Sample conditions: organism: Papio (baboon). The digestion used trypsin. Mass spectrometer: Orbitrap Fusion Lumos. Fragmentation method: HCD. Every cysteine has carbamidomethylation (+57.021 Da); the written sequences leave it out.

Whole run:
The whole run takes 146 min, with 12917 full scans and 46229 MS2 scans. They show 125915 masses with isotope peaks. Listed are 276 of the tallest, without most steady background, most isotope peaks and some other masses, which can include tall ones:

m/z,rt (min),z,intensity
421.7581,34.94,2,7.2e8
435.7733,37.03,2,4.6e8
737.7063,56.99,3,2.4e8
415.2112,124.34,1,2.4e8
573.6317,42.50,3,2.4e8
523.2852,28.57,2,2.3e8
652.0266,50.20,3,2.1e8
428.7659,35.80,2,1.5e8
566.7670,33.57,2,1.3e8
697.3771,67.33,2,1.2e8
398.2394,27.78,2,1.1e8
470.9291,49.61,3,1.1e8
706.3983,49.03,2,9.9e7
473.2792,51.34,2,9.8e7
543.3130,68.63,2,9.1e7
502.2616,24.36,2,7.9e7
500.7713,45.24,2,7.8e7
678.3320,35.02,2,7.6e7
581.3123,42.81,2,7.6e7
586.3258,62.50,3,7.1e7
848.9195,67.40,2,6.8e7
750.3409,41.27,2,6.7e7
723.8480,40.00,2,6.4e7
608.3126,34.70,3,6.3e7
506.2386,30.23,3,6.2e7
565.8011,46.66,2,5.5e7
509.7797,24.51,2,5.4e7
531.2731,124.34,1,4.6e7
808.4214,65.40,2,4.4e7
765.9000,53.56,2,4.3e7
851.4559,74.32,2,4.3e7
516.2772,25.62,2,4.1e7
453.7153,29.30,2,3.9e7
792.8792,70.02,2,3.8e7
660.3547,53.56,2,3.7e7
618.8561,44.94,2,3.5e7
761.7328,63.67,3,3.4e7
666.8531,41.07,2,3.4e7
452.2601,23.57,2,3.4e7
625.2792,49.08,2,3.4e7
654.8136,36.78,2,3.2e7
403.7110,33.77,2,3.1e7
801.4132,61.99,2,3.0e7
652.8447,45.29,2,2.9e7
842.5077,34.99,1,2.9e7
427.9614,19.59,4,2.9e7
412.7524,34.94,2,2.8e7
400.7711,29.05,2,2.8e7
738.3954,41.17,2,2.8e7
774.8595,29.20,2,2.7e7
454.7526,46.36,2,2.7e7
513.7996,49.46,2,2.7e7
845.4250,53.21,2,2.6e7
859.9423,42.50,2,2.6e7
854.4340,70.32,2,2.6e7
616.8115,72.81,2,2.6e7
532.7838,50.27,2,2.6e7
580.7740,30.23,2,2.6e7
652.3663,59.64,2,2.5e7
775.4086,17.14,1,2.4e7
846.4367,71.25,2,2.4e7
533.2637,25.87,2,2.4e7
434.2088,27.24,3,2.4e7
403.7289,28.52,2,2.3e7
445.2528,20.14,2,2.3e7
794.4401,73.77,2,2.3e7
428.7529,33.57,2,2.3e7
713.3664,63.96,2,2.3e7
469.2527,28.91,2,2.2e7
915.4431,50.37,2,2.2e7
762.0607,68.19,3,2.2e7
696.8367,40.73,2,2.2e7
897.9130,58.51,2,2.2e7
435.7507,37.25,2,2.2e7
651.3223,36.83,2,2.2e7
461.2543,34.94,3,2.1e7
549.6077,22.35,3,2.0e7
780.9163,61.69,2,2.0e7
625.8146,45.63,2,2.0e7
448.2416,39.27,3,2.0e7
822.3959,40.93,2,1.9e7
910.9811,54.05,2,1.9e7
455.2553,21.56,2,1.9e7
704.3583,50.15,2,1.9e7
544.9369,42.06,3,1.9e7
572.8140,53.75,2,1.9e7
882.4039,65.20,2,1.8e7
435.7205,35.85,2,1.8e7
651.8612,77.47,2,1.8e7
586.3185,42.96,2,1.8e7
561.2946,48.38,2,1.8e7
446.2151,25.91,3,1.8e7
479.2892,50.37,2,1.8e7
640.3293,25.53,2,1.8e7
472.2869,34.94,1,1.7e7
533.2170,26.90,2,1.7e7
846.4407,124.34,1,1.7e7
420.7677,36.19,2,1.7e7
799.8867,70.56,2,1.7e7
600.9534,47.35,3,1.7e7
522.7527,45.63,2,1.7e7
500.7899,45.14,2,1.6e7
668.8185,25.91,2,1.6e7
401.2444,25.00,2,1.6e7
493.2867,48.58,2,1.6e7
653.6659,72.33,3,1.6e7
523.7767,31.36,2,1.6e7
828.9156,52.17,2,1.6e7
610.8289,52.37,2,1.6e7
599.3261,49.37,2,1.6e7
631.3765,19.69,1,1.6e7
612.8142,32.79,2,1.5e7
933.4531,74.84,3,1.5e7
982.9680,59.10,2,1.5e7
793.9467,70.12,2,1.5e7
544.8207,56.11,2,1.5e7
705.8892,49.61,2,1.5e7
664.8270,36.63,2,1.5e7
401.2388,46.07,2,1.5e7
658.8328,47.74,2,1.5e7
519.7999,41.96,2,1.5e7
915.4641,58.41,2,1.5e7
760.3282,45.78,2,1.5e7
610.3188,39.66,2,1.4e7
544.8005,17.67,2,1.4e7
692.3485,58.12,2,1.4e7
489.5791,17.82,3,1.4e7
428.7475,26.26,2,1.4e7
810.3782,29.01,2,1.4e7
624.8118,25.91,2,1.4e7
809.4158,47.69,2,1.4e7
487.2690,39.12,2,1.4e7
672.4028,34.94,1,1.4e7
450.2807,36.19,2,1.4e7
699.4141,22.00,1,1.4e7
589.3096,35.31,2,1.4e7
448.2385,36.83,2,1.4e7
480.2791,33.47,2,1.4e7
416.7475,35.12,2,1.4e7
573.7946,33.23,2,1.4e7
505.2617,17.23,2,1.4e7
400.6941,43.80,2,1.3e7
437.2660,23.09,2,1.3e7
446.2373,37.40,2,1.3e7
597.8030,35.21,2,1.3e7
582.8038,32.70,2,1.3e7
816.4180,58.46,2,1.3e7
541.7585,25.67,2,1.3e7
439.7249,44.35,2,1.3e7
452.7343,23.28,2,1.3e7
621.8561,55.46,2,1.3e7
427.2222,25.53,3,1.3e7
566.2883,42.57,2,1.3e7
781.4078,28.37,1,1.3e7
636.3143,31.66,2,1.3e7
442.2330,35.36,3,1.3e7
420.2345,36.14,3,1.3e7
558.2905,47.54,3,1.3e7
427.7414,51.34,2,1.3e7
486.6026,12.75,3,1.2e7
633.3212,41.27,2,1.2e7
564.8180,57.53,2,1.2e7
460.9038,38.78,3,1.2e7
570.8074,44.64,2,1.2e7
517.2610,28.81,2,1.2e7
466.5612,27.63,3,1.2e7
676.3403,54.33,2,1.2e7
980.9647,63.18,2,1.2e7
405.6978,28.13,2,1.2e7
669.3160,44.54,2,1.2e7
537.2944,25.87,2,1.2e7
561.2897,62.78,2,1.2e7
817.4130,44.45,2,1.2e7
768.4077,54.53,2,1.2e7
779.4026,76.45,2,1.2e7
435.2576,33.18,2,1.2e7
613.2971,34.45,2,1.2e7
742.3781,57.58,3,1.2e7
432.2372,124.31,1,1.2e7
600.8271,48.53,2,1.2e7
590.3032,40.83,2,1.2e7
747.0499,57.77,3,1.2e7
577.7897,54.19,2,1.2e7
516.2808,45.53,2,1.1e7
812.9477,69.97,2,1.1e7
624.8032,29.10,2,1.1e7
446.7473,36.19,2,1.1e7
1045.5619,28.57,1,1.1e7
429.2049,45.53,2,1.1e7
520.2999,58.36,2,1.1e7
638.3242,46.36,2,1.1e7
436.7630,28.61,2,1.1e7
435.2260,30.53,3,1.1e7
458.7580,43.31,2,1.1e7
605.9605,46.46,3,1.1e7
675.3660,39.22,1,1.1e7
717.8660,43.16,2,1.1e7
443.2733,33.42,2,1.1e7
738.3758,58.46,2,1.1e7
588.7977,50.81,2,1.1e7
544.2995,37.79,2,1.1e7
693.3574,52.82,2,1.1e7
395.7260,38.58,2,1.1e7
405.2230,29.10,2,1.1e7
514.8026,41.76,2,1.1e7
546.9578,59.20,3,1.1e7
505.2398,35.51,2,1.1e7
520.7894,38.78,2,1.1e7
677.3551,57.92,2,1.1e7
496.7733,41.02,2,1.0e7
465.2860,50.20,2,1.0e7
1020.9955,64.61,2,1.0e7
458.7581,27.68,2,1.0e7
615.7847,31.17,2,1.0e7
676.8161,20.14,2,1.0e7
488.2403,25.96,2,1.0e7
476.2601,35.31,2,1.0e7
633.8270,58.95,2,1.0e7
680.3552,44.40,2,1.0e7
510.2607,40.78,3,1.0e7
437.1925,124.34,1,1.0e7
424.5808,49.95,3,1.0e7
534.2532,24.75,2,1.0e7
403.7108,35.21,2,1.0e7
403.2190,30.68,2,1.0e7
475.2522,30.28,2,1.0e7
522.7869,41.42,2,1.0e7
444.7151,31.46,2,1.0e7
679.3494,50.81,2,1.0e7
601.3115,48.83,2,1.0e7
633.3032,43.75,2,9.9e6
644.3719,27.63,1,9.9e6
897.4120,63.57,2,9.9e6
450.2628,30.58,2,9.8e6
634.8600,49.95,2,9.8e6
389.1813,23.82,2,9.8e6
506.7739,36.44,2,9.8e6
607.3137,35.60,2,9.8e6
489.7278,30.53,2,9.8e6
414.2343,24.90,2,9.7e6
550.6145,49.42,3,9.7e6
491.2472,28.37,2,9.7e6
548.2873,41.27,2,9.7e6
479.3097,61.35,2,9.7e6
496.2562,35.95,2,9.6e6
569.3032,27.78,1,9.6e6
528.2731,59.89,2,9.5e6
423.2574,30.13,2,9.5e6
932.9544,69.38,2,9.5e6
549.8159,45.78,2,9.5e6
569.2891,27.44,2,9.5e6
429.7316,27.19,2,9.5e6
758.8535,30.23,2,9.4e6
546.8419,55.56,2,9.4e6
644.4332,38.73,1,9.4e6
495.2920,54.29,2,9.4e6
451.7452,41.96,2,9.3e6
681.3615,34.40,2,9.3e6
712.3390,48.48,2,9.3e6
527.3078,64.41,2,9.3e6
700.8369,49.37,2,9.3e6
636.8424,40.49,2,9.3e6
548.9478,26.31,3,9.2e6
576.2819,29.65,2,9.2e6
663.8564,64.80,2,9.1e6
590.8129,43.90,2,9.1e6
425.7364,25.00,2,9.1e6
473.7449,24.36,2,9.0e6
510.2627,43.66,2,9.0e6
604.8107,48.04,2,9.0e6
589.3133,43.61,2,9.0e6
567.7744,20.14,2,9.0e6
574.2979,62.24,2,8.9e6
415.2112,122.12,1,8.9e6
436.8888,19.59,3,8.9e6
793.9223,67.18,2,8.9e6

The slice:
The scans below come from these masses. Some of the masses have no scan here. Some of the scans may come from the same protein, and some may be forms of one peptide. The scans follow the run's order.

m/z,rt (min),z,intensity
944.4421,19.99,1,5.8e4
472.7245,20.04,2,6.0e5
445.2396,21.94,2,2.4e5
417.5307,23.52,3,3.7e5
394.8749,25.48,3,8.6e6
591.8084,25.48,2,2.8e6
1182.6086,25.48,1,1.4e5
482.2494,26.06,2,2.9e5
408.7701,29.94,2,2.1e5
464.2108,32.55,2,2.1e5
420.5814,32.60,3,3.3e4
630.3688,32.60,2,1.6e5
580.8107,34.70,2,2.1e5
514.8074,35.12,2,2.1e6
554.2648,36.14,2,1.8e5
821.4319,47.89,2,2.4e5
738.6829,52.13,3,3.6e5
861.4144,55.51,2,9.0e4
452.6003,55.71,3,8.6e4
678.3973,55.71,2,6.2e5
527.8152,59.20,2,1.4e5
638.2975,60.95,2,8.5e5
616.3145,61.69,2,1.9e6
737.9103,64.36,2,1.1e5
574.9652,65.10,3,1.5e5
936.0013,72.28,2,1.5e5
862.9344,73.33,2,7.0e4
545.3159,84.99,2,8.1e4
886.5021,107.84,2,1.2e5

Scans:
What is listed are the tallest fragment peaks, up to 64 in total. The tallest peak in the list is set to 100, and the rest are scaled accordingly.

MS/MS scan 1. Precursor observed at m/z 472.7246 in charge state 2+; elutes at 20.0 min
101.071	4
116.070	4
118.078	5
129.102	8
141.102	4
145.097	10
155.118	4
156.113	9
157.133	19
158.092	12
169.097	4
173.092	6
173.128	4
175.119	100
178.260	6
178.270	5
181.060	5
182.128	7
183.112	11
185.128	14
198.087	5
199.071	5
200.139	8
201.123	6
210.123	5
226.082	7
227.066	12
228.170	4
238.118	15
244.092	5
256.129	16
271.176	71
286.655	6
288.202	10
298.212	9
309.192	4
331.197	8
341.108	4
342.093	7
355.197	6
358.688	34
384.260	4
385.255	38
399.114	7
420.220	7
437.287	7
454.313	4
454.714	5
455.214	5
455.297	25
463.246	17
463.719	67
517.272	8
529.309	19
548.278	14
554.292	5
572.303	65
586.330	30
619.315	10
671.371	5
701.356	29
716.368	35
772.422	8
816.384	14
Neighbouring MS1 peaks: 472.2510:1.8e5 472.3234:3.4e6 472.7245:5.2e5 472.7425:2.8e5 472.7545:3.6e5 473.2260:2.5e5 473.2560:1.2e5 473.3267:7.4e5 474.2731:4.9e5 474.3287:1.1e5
Labelled peaks:
| m/z | ion |
|---|---|
| 175.119 | y1 +R |
| 288.202 | y2 +I |
| 385.255 | y3 +P |
| 529.309 | y5 +GS |
| 586.330 | y6 +G |
| 701.356 | y7 +D |
| 816.384 | y8 +D |
| 244.092 | b2 +QD |
| 158.092 | y1-NH3 |
| 271.176 | y2-NH3 |
| 226.082 | b2-H2O |
| 227.066 | b2-NH3 |
| 341.108 | b3-H2O |
| 342.093 | b3-NH3 |
| 399.114 | b4-NH3 |
| 101.071 | a1 |
| 463.719 | parent-H2O(2+) |
| 355.197 | internal-GSPI |
Proposed peptide: QDDGGSPIR (confident)
Protein: Neural cell adhesion molecule 1 (NCAM1, A0A2I3NI70, Papio anubis)
Looks chimeric with: LDPAQSASR (2+, m/z 472.74): y4 420.220, y5 548.278, y6 619.315, y7 716.368

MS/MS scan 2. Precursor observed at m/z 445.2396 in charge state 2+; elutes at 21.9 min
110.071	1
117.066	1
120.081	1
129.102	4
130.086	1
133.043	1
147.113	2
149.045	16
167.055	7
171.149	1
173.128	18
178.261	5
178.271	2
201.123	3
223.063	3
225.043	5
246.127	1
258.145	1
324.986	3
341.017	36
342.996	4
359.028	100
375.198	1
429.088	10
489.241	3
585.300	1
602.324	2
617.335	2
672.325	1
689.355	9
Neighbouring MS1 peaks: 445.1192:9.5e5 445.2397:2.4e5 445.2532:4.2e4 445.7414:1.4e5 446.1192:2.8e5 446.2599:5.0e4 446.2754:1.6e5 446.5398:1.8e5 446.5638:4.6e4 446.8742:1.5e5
Labelled peaks:
| m/z | ion |
|---|---|
| 147.113 | y1 +K |
| 375.198 | y3 +NN |
| 489.241 | y4 +N |
| 602.324 | y5 +L |
| 689.355 | y6 +S |
| 201.123 | b2 +SL |
| 129.102 | y1-H2O |
| 130.086 | y1-NH3 |
| 585.300 | y5-NH3 |
| 672.325 | y6-NH3 |
| 173.128 | a2 |
Proposed peptide: SLSLNNNK (confident)
Protein: Leucine-rich repeat-containing protein 57 (LRRC57, A0A096N5I0, Papio anubis)

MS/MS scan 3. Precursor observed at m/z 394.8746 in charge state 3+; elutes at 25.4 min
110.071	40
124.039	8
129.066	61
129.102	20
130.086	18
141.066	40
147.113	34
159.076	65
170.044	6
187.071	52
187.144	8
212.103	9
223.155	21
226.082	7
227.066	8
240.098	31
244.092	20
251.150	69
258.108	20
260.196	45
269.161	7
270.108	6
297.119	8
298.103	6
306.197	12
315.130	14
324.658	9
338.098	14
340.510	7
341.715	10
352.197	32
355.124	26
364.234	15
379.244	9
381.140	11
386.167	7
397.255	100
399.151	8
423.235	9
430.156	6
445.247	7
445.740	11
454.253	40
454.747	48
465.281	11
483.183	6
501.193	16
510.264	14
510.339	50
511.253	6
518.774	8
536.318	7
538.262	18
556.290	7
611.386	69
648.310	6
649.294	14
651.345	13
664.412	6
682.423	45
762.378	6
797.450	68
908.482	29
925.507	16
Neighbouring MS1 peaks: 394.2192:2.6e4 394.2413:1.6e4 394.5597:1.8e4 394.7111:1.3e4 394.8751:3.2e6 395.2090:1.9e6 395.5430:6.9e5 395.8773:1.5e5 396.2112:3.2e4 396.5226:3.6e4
Labelled peaks:
| m/z | ion |
|---|---|
| 147.113 | y1 +K |
| 260.196 | y2 +L |
| 397.255 | y3 +H |
| 510.339 | y4 +I |
| 611.386 | y5 +T |
| 306.197 | y5(2+) |
| 682.423 | y6 +A |
| 341.715 | y6(2+) |
| 797.450 | y7 +D |
| 925.507 | y8 +Q |
| 556.290 | y10(2+) +GE |
| 129.066 | b2 +AG |
| 258.108 | b3 +E |
| 386.167 | b4 +Q |
| 501.193 | b5 +D |
| 129.102 | y1-H2O |
| 130.086 | y1-NH3 |
| 379.244 | y3-H2O |
| 664.412 | y6-H2O |
| 908.482 | y8-NH3 |
| 454.253 | y8-H2O(2+) |
| 454.747 | y8-NH3(2+) |
| 518.774 | y9-H2O(2+) |
| 240.098 | b3-H2O |
| 483.183 | b5-H2O |
| 159.076 | internal-GE-CO |
| 187.071 | internal-GE |
| 223.155 | internal-IH-CO |
| 244.092 | internal-QD |
| 251.150 | internal-IH |
| 297.119 | internal-GEQ-H2O |
| 315.130 | internal-GEQ |
| 352.197 | internal-TIH |
| 364.234 | internal-IHL |
| 423.235 | internal-ATIH |
| 430.156 | internal-GEQD |
| 465.281 | internal-TIHL |
| 110.071 | H immonium |
Proposed peptide: AGEQDATIHLK (confident)
Protein: Neural cell adhesion molecule 1 (NCAM1, A0A2I3NI70, Papio anubis)

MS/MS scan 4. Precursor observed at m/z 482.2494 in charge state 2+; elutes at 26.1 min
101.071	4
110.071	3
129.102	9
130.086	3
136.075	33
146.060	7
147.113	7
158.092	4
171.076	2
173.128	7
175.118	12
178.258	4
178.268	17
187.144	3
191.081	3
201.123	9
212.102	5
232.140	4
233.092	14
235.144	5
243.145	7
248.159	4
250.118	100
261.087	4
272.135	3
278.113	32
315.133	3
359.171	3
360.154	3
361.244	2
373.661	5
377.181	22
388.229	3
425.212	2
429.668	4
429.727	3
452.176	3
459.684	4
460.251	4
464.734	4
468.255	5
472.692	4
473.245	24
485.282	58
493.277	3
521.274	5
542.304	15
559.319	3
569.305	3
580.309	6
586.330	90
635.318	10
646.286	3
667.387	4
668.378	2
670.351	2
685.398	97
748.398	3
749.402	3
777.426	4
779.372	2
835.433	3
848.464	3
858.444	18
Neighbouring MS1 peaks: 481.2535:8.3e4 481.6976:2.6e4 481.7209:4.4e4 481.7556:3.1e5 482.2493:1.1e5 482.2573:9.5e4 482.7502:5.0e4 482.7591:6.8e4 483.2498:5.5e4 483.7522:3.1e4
Labelled peaks:
| m/z | ion |
|---|---|
| 147.113 | y1 +K |
| 248.159 | y2 +T |
| 361.244 | y3 +L |
| 521.274 | y4 +C |
| 635.318 | y5 +N |
| 748.398 | y6 +L |
| 835.433 | y7 +S |
| 129.102 | y1-H2O |
| 130.086 | y1-NH3 |
| 425.212 | b4-H2O |
| 101.071 | a1 |
| 473.245 | parent-H2O(2+) |
Proposed peptide: QSLNCLTK (probable)
Protein: Glutathione S-transferase LANCL1 (LANCL1, A0A096MVE3, Papio anubis)
Looks chimeric with: NYVTPVNR (2+, m/z 481.76): y1 175.118, b2 278.113, b3 377.181, y3 388.229, y4 485.282, y5 586.330, y6 685.398, y7 848.464

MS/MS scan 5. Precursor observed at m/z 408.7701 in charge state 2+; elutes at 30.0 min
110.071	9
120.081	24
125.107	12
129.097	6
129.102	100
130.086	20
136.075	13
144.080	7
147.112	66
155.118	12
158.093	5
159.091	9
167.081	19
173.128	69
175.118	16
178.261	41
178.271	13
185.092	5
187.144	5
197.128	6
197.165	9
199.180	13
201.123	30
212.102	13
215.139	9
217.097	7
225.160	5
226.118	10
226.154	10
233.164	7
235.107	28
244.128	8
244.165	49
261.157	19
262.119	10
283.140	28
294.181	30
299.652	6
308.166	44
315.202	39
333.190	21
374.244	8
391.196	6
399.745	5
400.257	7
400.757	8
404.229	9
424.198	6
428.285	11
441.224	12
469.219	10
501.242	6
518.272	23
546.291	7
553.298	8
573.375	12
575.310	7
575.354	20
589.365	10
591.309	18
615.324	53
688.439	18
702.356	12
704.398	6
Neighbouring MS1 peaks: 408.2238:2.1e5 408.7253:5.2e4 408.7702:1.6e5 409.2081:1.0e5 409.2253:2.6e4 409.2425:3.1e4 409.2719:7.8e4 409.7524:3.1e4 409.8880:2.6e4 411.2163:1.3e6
Labelled peaks:
| m/z | ion |
|---|---|
| 147.112 | y1 +K |
| 244.165 | y2 +P |
| 315.202 | y3 +A |
| 428.285 | y4 +L |
| 575.354 | y5 +F |
| 688.439 | y6 +L |
| 573.375 | b5 |
| 129.102 | y1-H2O |
| 130.086 | y1-NH3 |
| 226.154 | y2-H2O |
| 225.160 | b2-NH3 |
| 400.257 | parent-NH3(2+) |
| 374.244 | internal-LFL |
| 120.081 | F immonium |
Proposed peptide: KLFLAPK (confident)
Protein: AP-3 complex subunit beta (AP3B2, A0A2I3N6W2, Papio anubis)

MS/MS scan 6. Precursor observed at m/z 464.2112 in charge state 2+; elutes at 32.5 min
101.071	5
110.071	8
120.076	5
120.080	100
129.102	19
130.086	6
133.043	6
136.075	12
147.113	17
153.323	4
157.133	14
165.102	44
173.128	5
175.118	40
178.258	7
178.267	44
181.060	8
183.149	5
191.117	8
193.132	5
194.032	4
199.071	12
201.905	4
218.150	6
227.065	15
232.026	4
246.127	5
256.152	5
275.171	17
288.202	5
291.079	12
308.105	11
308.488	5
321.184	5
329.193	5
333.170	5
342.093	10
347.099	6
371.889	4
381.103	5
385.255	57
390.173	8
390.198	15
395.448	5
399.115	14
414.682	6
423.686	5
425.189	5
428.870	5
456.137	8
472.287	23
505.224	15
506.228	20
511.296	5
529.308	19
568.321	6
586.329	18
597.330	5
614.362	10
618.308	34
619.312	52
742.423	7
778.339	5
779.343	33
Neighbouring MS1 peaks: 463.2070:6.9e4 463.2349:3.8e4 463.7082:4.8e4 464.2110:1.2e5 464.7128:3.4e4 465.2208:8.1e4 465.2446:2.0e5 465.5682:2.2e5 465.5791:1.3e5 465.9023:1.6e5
Compared with scan 1, the neutral mass is about 17.03 Da lighter. Shared peaks include that scan's y1, y2, y3, y5 and y6. Shifted by that mass: that scan's b2 to 227.065.
Labelled peaks:
| m/z | ion |
|---|---|
| 175.118 | y1 +R |
| 288.202 | y2 +I |
| 385.255 | y3 +P |
| 472.287 | y4 +S |
| 529.308 | y5 +G |
| 586.329 | y6 +G |
| 227.065 | b2 +(-17.03)-QD |
| 342.093 | b3 +D |
| 399.115 | b4 +G |
| 456.137 | b5 +G |
| 511.296 | y5-H2O |
| 256.152 | y5-H2O(2+) |
| 568.321 | y6-H2O |
| 381.103 | b4-H2O |
| 199.071 | a2 |
| 101.071 | Q immonium |
Proposed peptide: (-17.03)-QDDGGSPIR (confident)
Protein: Neural cell adhesion molecule 1 (NCAM1, A0A2I3NI70, Papio anubis)

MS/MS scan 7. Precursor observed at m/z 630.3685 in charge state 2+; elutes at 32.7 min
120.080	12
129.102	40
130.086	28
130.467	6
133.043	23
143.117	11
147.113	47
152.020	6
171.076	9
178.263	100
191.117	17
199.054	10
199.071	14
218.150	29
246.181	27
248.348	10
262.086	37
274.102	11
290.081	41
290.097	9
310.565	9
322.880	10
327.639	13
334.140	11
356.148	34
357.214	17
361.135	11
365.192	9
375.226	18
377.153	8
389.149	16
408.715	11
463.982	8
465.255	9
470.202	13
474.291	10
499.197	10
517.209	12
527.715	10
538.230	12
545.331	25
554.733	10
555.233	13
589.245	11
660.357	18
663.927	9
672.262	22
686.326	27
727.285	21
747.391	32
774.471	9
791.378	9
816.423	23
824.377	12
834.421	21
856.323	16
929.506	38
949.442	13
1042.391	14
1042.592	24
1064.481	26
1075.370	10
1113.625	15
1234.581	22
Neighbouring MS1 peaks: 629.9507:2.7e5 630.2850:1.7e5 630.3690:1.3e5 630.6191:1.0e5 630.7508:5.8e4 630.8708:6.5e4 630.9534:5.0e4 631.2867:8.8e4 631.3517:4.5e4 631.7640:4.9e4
Labelled peaks:
| m/z | ion |
|---|---|
| 147.113 | y1 +K |
| 218.150 | y2 +A |
| 774.471 | y7 |
| 816.423 | b7 |
| 408.715 | b7(2+) |
| 929.506 | b8 +L |
| 465.255 | b8(2+) |
| 1042.592 | b9 +L |
| 1113.625 | b10 +A |
| 129.102 | y1-H2O |
| 130.086 | y1-NH3 |
Proposed peptide: SRLETTQLLAK (confident)
Protein: Short chain dehydrogenase/reductase family 39U member 1 (SDR39U1, A0A8I5R0S4, Papio anubis)

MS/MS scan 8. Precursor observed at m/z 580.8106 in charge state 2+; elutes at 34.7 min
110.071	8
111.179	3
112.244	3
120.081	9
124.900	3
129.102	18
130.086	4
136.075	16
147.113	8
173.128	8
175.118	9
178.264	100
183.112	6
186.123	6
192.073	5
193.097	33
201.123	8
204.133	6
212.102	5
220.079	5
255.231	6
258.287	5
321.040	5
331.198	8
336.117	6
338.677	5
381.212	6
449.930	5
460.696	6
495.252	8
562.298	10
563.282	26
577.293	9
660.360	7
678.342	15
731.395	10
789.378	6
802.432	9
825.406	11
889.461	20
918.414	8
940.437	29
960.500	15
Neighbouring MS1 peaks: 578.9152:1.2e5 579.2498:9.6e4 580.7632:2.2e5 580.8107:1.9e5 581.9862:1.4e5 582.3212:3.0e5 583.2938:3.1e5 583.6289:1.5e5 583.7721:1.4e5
Labelled peaks:
| m/z | ion |
|---|---|
| 147.113 | y1 +K |
| 331.198 | y3 +SP |
| 660.360 | y6 +SEL |
| 731.395 | y7 +A |
| 802.432 | y8 +A |
| 889.461 | y9 +S |
| 960.500 | y10 +A |
| 201.123 | b2 +LS |
| 129.102 | y1-H2O |
| 130.086 | y1-NH3 |
| 183.112 | b2-H2O |
| 173.128 | a2 |
Proposed peptide: LSASAASELSPK (confident)
Protein: MAP7 domain containing 1 (MAP7D1, A0A2I3NEY7, Papio anubis)

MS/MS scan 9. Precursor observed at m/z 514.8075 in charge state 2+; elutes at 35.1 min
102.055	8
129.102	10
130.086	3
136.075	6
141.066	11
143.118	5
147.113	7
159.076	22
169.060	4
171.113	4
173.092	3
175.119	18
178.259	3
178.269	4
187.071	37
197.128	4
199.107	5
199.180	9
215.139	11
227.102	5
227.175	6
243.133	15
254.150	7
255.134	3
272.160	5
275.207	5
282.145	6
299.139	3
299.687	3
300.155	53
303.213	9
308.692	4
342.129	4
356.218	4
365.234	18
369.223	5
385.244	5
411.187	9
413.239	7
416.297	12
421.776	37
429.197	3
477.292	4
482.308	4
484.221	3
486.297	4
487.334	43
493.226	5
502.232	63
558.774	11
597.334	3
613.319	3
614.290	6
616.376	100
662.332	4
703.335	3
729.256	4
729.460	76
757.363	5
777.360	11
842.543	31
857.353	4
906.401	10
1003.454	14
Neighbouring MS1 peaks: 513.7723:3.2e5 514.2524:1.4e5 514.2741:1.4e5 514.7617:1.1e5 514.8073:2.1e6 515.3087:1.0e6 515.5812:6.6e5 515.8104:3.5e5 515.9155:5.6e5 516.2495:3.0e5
Labelled peaks:
| m/z | ion |
|---|---|
| 175.119 | y1 +R |
| 303.213 | y2 +K |
| 416.297 | y3 +I |
| 487.334 | y4 +A |
| 616.376 | y5 +E |
| 308.692 | y5(2+) |
| 729.460 | y6 +L |
| 365.234 | y6(2+) |
| 842.543 | y7 +L |
| 421.776 | y7(2+) |
| 486.297 | y8(2+) +E |
| 187.071 | b2 +GE |
| 300.155 | b3 +L |
| 413.239 | b4 +L |
| 613.319 | b6 +EA |
| 299.687 | y5-H2O(2+) |
| 477.292 | y8-H2O(2+) |
| 169.060 | b2-H2O |
| 282.145 | b3-H2O |
| 159.076 | a2 |
| 272.160 | a3 |
| 385.244 | a4 |
| 199.180 | internal-LL-CO |
| 215.139 | internal-EL-CO |
| 227.175 | internal-LL |
| 243.133 | internal-EL |
| 356.218 | internal-ELL |
| 102.055 | E immonium |
Proposed peptide: GELLEAIKR (confident)
Protein: Superoxide dismutase (SOD2, A0A096MTR8, Papio anubis)
Looks chimeric with: EGLELPEDEEEKK (3+, m/z 515.58): y1 147.113, y2 275.207, b4 429.197, y5 662.332, y6 777.360, y7 906.401, y8 1003.454

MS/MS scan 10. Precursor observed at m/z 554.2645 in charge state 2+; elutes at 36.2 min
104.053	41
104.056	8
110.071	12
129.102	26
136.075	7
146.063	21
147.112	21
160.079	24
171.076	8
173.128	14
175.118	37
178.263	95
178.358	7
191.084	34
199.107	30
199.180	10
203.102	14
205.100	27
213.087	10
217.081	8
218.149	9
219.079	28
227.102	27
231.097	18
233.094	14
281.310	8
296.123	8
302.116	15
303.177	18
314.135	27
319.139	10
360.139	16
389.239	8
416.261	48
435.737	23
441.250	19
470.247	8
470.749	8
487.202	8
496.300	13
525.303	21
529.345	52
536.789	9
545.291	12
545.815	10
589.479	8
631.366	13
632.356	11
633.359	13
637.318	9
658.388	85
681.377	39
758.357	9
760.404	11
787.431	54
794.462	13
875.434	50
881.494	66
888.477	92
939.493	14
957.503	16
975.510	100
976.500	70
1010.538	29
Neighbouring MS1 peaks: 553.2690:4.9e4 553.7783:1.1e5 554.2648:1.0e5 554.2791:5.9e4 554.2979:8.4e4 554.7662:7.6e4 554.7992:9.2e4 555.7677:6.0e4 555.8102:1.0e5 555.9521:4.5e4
Labelled peaks:
| m/z | ion |
|---|---|
| 147.112 | y1 +K |
| 389.239 | y3 +LE |
| 631.366 | y5 +EI |
| 760.404 | y6 +E |
| 875.434 | y7 +D |
| 233.094 | b2 +MT |
| 129.102 | y1-H2O |
| 205.100 | a2 |
| 104.053 | M immonium |
Proposed peptide: MTDEEILEK (confident)
Protein: Serine/threonine-protein kinase PAK 3 (PAK3, A0A2I3LTI6, Papio anubis)

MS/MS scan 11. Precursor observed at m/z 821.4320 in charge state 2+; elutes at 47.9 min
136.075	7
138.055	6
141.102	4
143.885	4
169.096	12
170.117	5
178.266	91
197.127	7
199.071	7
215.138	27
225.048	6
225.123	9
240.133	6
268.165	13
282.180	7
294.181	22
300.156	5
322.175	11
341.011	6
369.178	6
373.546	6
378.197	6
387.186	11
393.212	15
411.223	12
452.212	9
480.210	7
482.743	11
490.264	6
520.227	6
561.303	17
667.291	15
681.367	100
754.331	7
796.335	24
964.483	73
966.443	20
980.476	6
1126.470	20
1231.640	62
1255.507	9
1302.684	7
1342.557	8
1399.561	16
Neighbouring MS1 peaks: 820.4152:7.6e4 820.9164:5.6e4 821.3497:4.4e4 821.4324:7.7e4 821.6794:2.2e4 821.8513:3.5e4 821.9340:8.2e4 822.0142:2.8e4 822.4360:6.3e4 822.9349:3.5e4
Labelled peaks:
| m/z | ion |
|---|---|
| 681.367 | y7 |
| 964.483 | y10 +PAD |
| 482.743 | y10(2+) |
| 1231.640 | y13 +PAV |
| 1302.684 | y14 +A |
| 411.223 | b4 |
| 322.175 | b3-H2O |
| 393.212 | b4-H2O |
| 490.264 | b5-H2O |
| 561.303 | b6-H2O |
| 141.102 | internal-AP-CO |
| 169.096 | internal-AP |
| 197.127 | internal-VP |
| 240.133 | internal-APA |
| 268.165 | internal-PAV |
| 282.180 | internal-PLA |
Proposed peptide: EPLAPAVPADPGPASPR (probable)
Protein: N-terminal EF-hand calcium-binding protein 2 (NECAB2, A0A2I3LJM5, Papio anubis)

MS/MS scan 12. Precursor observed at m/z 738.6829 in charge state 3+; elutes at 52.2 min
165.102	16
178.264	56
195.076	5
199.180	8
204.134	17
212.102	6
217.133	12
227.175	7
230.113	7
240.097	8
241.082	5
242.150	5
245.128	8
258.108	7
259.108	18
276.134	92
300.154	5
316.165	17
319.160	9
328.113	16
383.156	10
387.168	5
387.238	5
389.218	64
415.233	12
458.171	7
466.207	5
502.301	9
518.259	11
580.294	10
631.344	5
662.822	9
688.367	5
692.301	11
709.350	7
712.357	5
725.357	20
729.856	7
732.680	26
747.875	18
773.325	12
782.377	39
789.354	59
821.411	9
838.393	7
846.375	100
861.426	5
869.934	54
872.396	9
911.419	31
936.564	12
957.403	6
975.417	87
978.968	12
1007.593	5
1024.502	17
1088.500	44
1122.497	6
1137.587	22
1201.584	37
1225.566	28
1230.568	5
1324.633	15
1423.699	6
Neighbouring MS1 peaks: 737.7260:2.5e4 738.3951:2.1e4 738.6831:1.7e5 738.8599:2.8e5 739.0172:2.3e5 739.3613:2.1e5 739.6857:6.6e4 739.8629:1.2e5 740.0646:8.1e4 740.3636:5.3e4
Labelled peaks:
| m/z | ion |
|---|---|
| 204.134 | y2 +GK |
| 319.160 | y3 +N(+0.98) |
| 709.350 | y6 +YQV |
| 838.393 | y7 +E |
| 1225.566 | y11 |
| 1324.633 | y12 +V |
| 662.822 | y12(2+) |
| 1423.699 | y13 +V |
| 712.357 | y13(2+) |
| 747.875 | y14(2+) +A |
| 821.411 | y15(2+) +F |
| 869.934 | y16(2+) +P |
| 978.968 | y18(2+) +SM |
| 258.108 | b2 +QE |
| 861.426 | y16-NH3(2+) |
| 240.097 | b2-H2O |
| 241.082 | b2-NH3 |
| 328.113 | b3-NH3 |
| 458.171 | b4-H2O |
| 773.325 | b7-H2O |
| 872.396 | b8-H2O |
| 230.113 | a2 |
| 732.680 | parent-H2O(3+) |
| 316.165 | internal-PFA |
| 415.233 | internal-PFAV |
Proposed peptide: QESMPFAVVGSDKEYQVN(+0.98)GK (confident)
Protein: Neuronal-specific septin-3 (A0A2I3MWG7, Papio anubis)

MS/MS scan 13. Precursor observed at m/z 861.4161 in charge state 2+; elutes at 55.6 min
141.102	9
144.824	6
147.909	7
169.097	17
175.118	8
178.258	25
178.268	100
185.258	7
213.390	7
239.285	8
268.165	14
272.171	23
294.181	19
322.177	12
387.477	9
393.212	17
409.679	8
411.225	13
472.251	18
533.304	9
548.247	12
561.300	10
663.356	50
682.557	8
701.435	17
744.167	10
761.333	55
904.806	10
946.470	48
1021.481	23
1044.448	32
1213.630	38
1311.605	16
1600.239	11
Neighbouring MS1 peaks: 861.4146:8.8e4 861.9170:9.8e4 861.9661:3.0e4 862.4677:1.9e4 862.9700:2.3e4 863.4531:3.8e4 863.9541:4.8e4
Relative to scan 11, the neutral mass is about 79.97 Da heavier. The peaks in common include scan 11's b4. Shifted by that mass: scan 11's y7 to 761.333, y10 to 1044.448, y13 to 1311.605.
Labelled peaks:
| m/z | ion |
|---|---|
| 175.118 | y1 +R |
| 272.171 | y2 +P |
| 761.333 | y7 |
| 1044.448 | y10 +PAD |
| 1311.605 | y13 +PAV |
| 411.225 | b4 |
| 663.356 | y7-H3PO4 |
| 946.470 | y10-H3PO4 |
| 1213.630 | y13-H3PO4 |
| 322.177 | b3-H2O |
| 393.212 | b4-H2O |
| 561.300 | b6-H2O |
| 141.102 | internal-AP-CO |
| 169.097 | internal-AP |
| 268.165 | internal-PAV |
Proposed peptide: EPLAPAVPADPGPAS(+79.97)PR (probable)
Protein: N-terminal EF-hand calcium-binding protein 2 (NECAB2, A0A2I3LJM5, Papio anubis)

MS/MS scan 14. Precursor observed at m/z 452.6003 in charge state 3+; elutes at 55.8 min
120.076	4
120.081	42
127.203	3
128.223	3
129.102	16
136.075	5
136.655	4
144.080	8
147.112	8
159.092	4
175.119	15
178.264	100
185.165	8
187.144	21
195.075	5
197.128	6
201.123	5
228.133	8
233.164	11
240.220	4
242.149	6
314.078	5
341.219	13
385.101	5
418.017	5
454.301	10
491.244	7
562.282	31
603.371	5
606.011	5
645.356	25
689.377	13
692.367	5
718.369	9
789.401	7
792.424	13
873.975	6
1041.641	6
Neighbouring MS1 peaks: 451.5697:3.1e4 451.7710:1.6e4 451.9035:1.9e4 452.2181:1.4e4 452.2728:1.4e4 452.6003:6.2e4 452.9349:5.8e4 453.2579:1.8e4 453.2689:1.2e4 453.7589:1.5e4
Labelled peaks:
| m/z | ion |
|---|---|
| 147.112 | y1 +K |
| 491.244 | y4 +DQT |
| 562.282 | y5 +A |
| 718.369 | y7 +GV |
| 789.401 | y8 +A |
| 341.219 | b3 +IVQ |
| 454.301 | b4 +L |
| 129.102 | y1-H2O |
| 185.165 | a2 |
| 228.133 | internal-AGV |
| 242.149 | internal-LAG |
Proposed peptide: IVQLLAGVADQTK (confident)
Protein: Solute carrier family 25 member 12 (SLC25A12, A0A2I3MLS2, Papio anubis)

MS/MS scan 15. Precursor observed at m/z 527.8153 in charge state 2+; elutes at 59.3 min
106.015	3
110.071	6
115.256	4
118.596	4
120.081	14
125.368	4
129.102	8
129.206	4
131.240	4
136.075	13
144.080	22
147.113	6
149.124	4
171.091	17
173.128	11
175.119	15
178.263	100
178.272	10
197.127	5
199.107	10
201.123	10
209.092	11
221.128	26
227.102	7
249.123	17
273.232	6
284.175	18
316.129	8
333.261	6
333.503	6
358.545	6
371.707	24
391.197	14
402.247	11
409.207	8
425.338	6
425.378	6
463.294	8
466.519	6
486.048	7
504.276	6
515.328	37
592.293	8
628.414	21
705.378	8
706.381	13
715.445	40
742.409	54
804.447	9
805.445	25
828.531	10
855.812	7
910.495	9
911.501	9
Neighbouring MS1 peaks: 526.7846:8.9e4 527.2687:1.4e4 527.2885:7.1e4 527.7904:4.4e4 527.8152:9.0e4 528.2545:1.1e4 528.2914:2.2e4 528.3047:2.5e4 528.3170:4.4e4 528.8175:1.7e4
Labelled peaks:
| m/z | ion |
|---|---|
| 175.119 | y1 +R |
| 402.247 | y3 +NL |
| 515.328 | y4 +I |
| 628.414 | y5 +L |
| 715.445 | y6 +S |
| 828.531 | y7 +L |
| 463.294 | y8(2+) +P |
| 227.102 | b2 +EP |
| 209.092 | b2-H2O |
| 409.207 | b4-H2O |
| 199.107 | a2 |
Proposed peptide: EPLSLINLR (confident)
Protein: Serine/threonine-protein phosphatase PGAM5, mitochondrial (PGAM5, A0A096MXZ1, Papio anubis)

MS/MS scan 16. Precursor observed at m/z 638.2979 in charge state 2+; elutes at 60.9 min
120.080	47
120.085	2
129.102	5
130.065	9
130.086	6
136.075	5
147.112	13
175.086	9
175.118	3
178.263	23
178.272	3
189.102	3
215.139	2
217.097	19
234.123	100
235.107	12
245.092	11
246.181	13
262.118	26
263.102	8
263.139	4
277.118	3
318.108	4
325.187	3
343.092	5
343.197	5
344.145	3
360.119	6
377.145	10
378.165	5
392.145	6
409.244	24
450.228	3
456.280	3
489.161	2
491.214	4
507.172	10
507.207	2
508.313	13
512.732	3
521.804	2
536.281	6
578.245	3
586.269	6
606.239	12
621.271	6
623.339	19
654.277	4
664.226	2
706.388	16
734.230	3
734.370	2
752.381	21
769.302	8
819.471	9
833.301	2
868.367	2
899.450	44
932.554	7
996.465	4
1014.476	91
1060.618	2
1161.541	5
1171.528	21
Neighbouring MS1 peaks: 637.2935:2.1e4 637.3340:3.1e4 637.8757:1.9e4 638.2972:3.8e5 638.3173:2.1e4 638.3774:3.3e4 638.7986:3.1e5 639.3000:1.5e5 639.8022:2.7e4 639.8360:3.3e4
Labelled peaks:
| m/z | ion |
|---|---|
| 147.112 | y1 +K |
| 246.181 | y2 +V |
| 409.244 | y3 +Y |
| 508.313 | y4 +V |
| 623.339 | y5 +D |
| 752.381 | y6 +E |
| 899.450 | y7 +F |
| 450.228 | y7(2+) |
| 1014.476 | y8 +D |
| 1161.541 | y9 +F |
| 262.118 | b2 +NF |
| 377.145 | b3 +D |
| 129.102 | y1-H2O |
| 130.086 | y1-NH3 |
| 734.370 | y6-H2O |
| 996.465 | y8-H2O |
| 245.092 | b2-NH3 |
| 360.119 | b3-NH3 |
| 234.123 | a2 |
| 235.107 | internal-FD-CO |
| 263.102 | internal-FD |
| 263.139 | internal-VY |
| 277.118 | internal-FE |
| 344.145 | internal-EDV |
| 378.165 | internal-DVY |
| 392.145 | internal-DFE |
| 491.214 | internal-FEDV |
| 507.172 | internal-DFED |
| 507.207 | internal-EDVY |
| 120.080 | F immonium |
| 136.075 | Y immonium |
Proposed peptide: NFDFEDVYVK (confident)
Protein: NADH dehydrogenase [ubiquinone] 1 alpha subcomplex subunit 9, mitochondrial (NDUFA9, A0A096MT44, Papio anubis)
Looks chimeric with: ITQLLGLPTYR (2+, m/z 637.88): y1 175.118, b2 215.139, b3 343.197, b4 456.280, y4 536.281, y6 706.388, y7 819.471, y8 932.554, y9 1060.618

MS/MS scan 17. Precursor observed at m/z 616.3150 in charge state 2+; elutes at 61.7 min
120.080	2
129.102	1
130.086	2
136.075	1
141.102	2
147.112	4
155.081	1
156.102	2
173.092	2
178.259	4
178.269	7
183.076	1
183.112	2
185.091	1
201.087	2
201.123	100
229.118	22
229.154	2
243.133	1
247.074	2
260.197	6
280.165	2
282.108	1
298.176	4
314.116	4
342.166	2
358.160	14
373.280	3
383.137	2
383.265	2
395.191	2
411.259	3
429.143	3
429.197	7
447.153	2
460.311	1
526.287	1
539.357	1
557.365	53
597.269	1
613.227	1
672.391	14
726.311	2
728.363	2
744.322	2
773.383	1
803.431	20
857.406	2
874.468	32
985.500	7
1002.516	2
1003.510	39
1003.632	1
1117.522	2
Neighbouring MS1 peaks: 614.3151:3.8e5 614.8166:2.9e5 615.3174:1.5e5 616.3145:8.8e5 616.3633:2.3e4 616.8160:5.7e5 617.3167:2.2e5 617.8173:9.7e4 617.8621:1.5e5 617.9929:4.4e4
Labelled peaks:
| m/z | ion |
|---|---|
| 147.112 | y1 +K |
| 260.197 | y2 +L |
| 373.280 | y3 +I |
| 460.311 | y4 +S |
| 557.365 | y5 +P |
| 672.391 | y6 +D |
| 803.431 | y7 +M |
| 874.468 | y8 +A |
| 1003.510 | y9 +E |
| 229.118 | b2 +DI |
| 358.160 | b3 +E |
| 429.197 | b4 +A |
| 129.102 | y1-H2O |
| 130.086 | y1-NH3 |
| 539.357 | y5-H2O |
| 985.500 | y9-H2O |
| 201.123 | a2 |
| 173.092 | internal-EA-CO |
| 183.076 | internal-EA-H2O |
| 185.091 | internal-PS |
| 201.087 | internal-EA |
| 243.133 | internal-IE |
| 247.074 | internal-MD |
| 280.165 | internal-PSI-H2O |
| 298.176 | internal-PSI |
| 411.259 | internal-PSIL |
| 447.153 | internal-EAMD |
Proposed peptide: DIEAMDPSILK (confident)
Protein: Vesicle-fusing ATPase (NSF, A0A096P679, Papio anubis)

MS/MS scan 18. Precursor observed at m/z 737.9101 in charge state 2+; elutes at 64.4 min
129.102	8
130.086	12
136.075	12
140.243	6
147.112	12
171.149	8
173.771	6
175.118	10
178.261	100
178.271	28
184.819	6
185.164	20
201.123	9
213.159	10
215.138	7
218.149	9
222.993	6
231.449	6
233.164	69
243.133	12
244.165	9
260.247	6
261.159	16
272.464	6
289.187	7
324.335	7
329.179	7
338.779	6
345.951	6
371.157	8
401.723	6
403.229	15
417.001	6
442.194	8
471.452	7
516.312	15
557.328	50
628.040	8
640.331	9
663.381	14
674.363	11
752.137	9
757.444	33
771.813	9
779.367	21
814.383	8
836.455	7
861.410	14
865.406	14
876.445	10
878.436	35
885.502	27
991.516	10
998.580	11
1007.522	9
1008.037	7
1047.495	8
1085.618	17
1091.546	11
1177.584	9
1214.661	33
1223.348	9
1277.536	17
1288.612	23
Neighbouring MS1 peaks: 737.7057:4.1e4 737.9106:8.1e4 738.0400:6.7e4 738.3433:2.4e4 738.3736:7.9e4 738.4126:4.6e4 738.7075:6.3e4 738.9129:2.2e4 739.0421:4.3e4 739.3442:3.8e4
Labelled peaks:
| m/z | ion |
|---|---|
| 147.112 | y1 +K |
| 557.328 | y5 |
| 757.444 | y7 +SI |
| 885.502 | y8 +Q |
| 998.580 | y9 +I |
| 1085.618 | y10 +S |
| 1214.661 | y11 +E |
| 261.159 | b2 +FI |
| 129.102 | y1-H2O |
| 130.086 | y1-NH3 |
| 233.164 | a2 |
| 329.179 | internal-SIQ |
Proposed peptide: FIESIQSIPEALK (confident)
Protein: Required for meiotic nuclear division 1 homolog (RMND1, A0A096NF39, Papio anubis)
Looks chimeric with: LGEHNIDVLEGNEQFINAAK (3+, m/z 737.70): y2 218.149, y3 289.187, y4 403.229, y5 516.312, y6 663.381, b7 779.367, b8 878.436, b9 991.516, y10 1091.546, b11 1177.584

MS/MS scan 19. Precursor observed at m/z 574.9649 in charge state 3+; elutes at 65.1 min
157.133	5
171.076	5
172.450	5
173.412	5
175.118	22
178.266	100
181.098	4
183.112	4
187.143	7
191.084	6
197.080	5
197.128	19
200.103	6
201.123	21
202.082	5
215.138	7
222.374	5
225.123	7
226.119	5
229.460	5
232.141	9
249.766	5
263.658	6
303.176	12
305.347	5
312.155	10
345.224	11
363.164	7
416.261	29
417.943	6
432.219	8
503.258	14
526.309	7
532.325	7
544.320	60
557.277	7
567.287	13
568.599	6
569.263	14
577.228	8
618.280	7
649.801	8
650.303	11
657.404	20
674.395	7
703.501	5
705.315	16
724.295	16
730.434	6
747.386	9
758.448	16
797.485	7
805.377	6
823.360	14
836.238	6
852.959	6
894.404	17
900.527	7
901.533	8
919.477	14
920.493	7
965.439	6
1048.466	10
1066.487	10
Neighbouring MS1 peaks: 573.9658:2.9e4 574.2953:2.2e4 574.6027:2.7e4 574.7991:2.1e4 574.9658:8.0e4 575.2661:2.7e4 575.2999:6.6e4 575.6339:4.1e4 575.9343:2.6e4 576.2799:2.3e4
Labelled peaks:
| m/z | ion |
|---|---|
| 175.118 | y1 +R |
| 232.141 | y2 +G |
| 345.224 | y3 +I |
| 416.261 | y4 +A |
| 544.320 | y5 +Q |
| 657.404 | y6 +I |
| 758.448 | y7 +T |
| 900.527 | y9 +AA |
| 577.228 | b5 |
| 724.295 | b6 +F |
| 823.360 | b7 +V |
| 894.404 | b8 +A |
| 965.439 | b9 +A |
| 1066.487 | b10 +T |
| 1048.466 | b10-H2O |
| 191.084 | a2 |
Proposed peptide: SMDKDFVAATIQAIGR (confident)
Protein: AP-3 complex subunit beta (AP3B2, A0A2I3N6W2, Papio anubis)

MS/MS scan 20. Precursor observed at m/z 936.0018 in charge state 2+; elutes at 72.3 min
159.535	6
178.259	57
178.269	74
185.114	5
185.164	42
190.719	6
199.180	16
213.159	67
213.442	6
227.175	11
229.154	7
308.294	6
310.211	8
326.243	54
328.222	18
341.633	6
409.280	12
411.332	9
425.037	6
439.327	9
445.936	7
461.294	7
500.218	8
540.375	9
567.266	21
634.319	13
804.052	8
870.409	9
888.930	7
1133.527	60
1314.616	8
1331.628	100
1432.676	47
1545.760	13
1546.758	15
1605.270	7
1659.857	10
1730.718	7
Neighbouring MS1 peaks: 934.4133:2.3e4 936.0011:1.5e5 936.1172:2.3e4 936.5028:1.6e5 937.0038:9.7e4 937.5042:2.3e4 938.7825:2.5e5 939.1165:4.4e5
Labelled peaks:
| m/z | ion |
|---|---|
| 634.319 | y5 |
| 1133.527 | y9 |
| 567.266 | y9(2+) |
| 1331.628 | y11 +PT |
| 1432.676 | y12 +T |
| 1545.760 | y13 +I |
| 213.159 | b2 +VI |
| 326.243 | b3 +L |
| 439.327 | b4 +I |
| 540.375 | b5 +T |
| 185.164 | a2 |
| 411.332 | a4 |
| 199.180 | internal-IL-CO |
| 227.175 | internal-IL |
| 310.211 | internal-LIT-H2O |
| 328.222 | internal-LIT |
| 500.218 | internal-PLCE |
| 1546.758 | y13 13C |
Proposed peptide: VILITPTPLCETAWEK (probable)
Protein: Isoamyl acetate-hydrolyzing esterase 1 homolog (IAH1, A0A096NIV5, Papio anubis)

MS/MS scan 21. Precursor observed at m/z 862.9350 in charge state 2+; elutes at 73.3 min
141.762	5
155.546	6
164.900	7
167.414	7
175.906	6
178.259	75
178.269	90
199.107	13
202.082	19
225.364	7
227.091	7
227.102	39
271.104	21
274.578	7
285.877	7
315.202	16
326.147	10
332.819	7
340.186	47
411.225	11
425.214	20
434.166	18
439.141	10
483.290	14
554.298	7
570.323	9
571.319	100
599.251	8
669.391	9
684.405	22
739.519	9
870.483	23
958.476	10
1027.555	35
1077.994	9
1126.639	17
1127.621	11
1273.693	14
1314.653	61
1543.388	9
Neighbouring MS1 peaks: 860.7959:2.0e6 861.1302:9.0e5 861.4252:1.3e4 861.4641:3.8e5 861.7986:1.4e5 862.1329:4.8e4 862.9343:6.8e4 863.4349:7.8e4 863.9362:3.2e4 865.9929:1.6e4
Labelled peaks:
| m/z | ion |
|---|---|
| 315.202 | y3 +PAK |
| 483.290 | y5 +PA |
| 570.323 | y6 +S |
| 669.391 | y7 +V |
| 958.476 | y10 +DSS |
| 1314.653 | y14 |
| 227.102 | b2 +PE |
| 340.186 | b3 +L |
| 411.225 | b4 +A |
| 199.107 | a2 |
Proposed peptide: PELAPSTADSSVSPAPAK (probable)
Protein: Neural cell adhesion molecule 1 (NCAM1, A0A2I3NI70, Papio anubis)

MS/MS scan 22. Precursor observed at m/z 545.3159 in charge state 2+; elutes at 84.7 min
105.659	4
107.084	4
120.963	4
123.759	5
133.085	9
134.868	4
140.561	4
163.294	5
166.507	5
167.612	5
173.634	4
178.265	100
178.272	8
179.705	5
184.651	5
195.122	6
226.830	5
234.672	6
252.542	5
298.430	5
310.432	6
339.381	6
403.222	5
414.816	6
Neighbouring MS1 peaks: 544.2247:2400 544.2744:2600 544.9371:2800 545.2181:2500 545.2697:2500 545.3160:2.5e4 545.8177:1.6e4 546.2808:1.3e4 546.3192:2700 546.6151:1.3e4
Labelled peaks:
| m/z | ion |
|---|---|
| 403.222 | b4 |
Proposed peptide: TTISQQVKGK (possible)
Protein: Vesicle-fusing ATPase (NSF, A0A096P679, Papio anubis), if the peptide is right

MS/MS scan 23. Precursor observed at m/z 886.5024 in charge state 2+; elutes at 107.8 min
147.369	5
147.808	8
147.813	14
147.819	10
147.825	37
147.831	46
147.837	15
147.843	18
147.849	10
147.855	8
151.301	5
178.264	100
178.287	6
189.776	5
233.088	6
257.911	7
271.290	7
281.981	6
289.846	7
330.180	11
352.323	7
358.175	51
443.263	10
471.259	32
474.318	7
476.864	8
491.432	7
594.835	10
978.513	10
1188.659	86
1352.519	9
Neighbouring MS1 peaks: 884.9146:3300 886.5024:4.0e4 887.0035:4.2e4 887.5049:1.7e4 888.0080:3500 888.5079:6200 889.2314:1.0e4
Labelled peaks:
| m/z | ion |
|---|---|
| 1188.659 | y11 |
| 594.835 | y11(2+) |
| 358.175 | b3 +(-17.03)-QFV |
| 471.259 | b4 +L |
| 330.180 | a3 |
| 443.263 | a4 |
Proposed peptide: (-17.03)-QFVLIPIGSLSWTTVK (probable)
Protein: NADH dehydrogenase [ubiquinone] 1 alpha subcomplex subunit 9, mitochondrial (NDUFA9, A0A096MT44, Papio anubis)

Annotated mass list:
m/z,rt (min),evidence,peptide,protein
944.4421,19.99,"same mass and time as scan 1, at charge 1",QDDGGSPIR,NCAM1
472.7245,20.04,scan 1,QDDGGSPIR,NCAM1
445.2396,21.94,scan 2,SLSLNNNK,LRRC57
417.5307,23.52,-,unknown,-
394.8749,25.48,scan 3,AGEQDATIHLK,NCAM1
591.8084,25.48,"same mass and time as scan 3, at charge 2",AGEQDATIHLK,NCAM1
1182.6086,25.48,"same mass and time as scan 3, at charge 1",AGEQDATIHLK,NCAM1
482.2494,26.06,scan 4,QSLNCLTK,LANCL1
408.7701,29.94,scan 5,KLFLAPK,AP3B2
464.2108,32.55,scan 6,(-17.03)-QDDGGSPIR,NCAM1
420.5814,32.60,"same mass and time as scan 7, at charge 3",SRLETTQLLAK,SDR39U1
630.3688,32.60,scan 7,SRLETTQLLAK,SDR39U1
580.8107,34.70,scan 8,LSASAASELSPK,MAP7D1
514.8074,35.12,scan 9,GELLEAIKR,SOD2
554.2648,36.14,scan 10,MTDEEILEK,PAK3
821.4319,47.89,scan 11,EPLAPAVPADPGPASPR,NECAB2
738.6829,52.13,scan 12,QESMPFAVVGSDKEYQVN(+0.98)GK,Neuronal-specific septin-3 (A0A2I3MWG7)
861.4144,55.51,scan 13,EPLAPAVPADPGPAS(+79.97)PR,NECAB2
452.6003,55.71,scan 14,IVQLLAGVADQTK,SLC25A12
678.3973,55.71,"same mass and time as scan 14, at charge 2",IVQLLAGVADQTK,SLC25A12
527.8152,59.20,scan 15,EPLSLINLR,PGAM5
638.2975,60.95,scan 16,NFDFEDVYVK,NDUFA9
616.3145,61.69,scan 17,DIEAMDPSILK,NSF
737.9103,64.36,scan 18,FIESIQSIPEALK,RMND1
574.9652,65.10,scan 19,SMDKDFVAATIQAIGR,AP3B2
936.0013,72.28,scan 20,VILITPTPLCETAWEK,IAH1
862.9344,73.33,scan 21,PELAPSTADSSVSPAPAK,NCAM1
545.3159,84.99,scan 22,TTISQQVKGK (uncertain),"NSF, if the peptide is right"
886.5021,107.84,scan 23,(-17.03)-QFVLIPIGSLSWTTVK,NDUFA9

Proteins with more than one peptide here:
- Scans 1, 3, 6 and 21: 3 peptides of Neural cell adhesion molecule 1 (NCAM1, A0A2I3NI70, Papio anubis). These scans cover residues 346-356, 692-700 and 1129-1146 of its 1187 residues.
- Scans 5 and 19: 2 peptides of AP-3 complex subunit beta (AP3B2, A0A2I3N6W2, Papio anubis). These scans cover residues 419-434 and 600-606 of its 1101 residues.
- Scans 16 and 23: 2 peptides of NADH dehydrogenase [ubiquinone] 1 alpha subcomplex subunit 9, mitochondrial (NDUFA9, A0A096MT44, Papio anubis). These scans cover residues 138-147 and 222-237 of its 377 residues.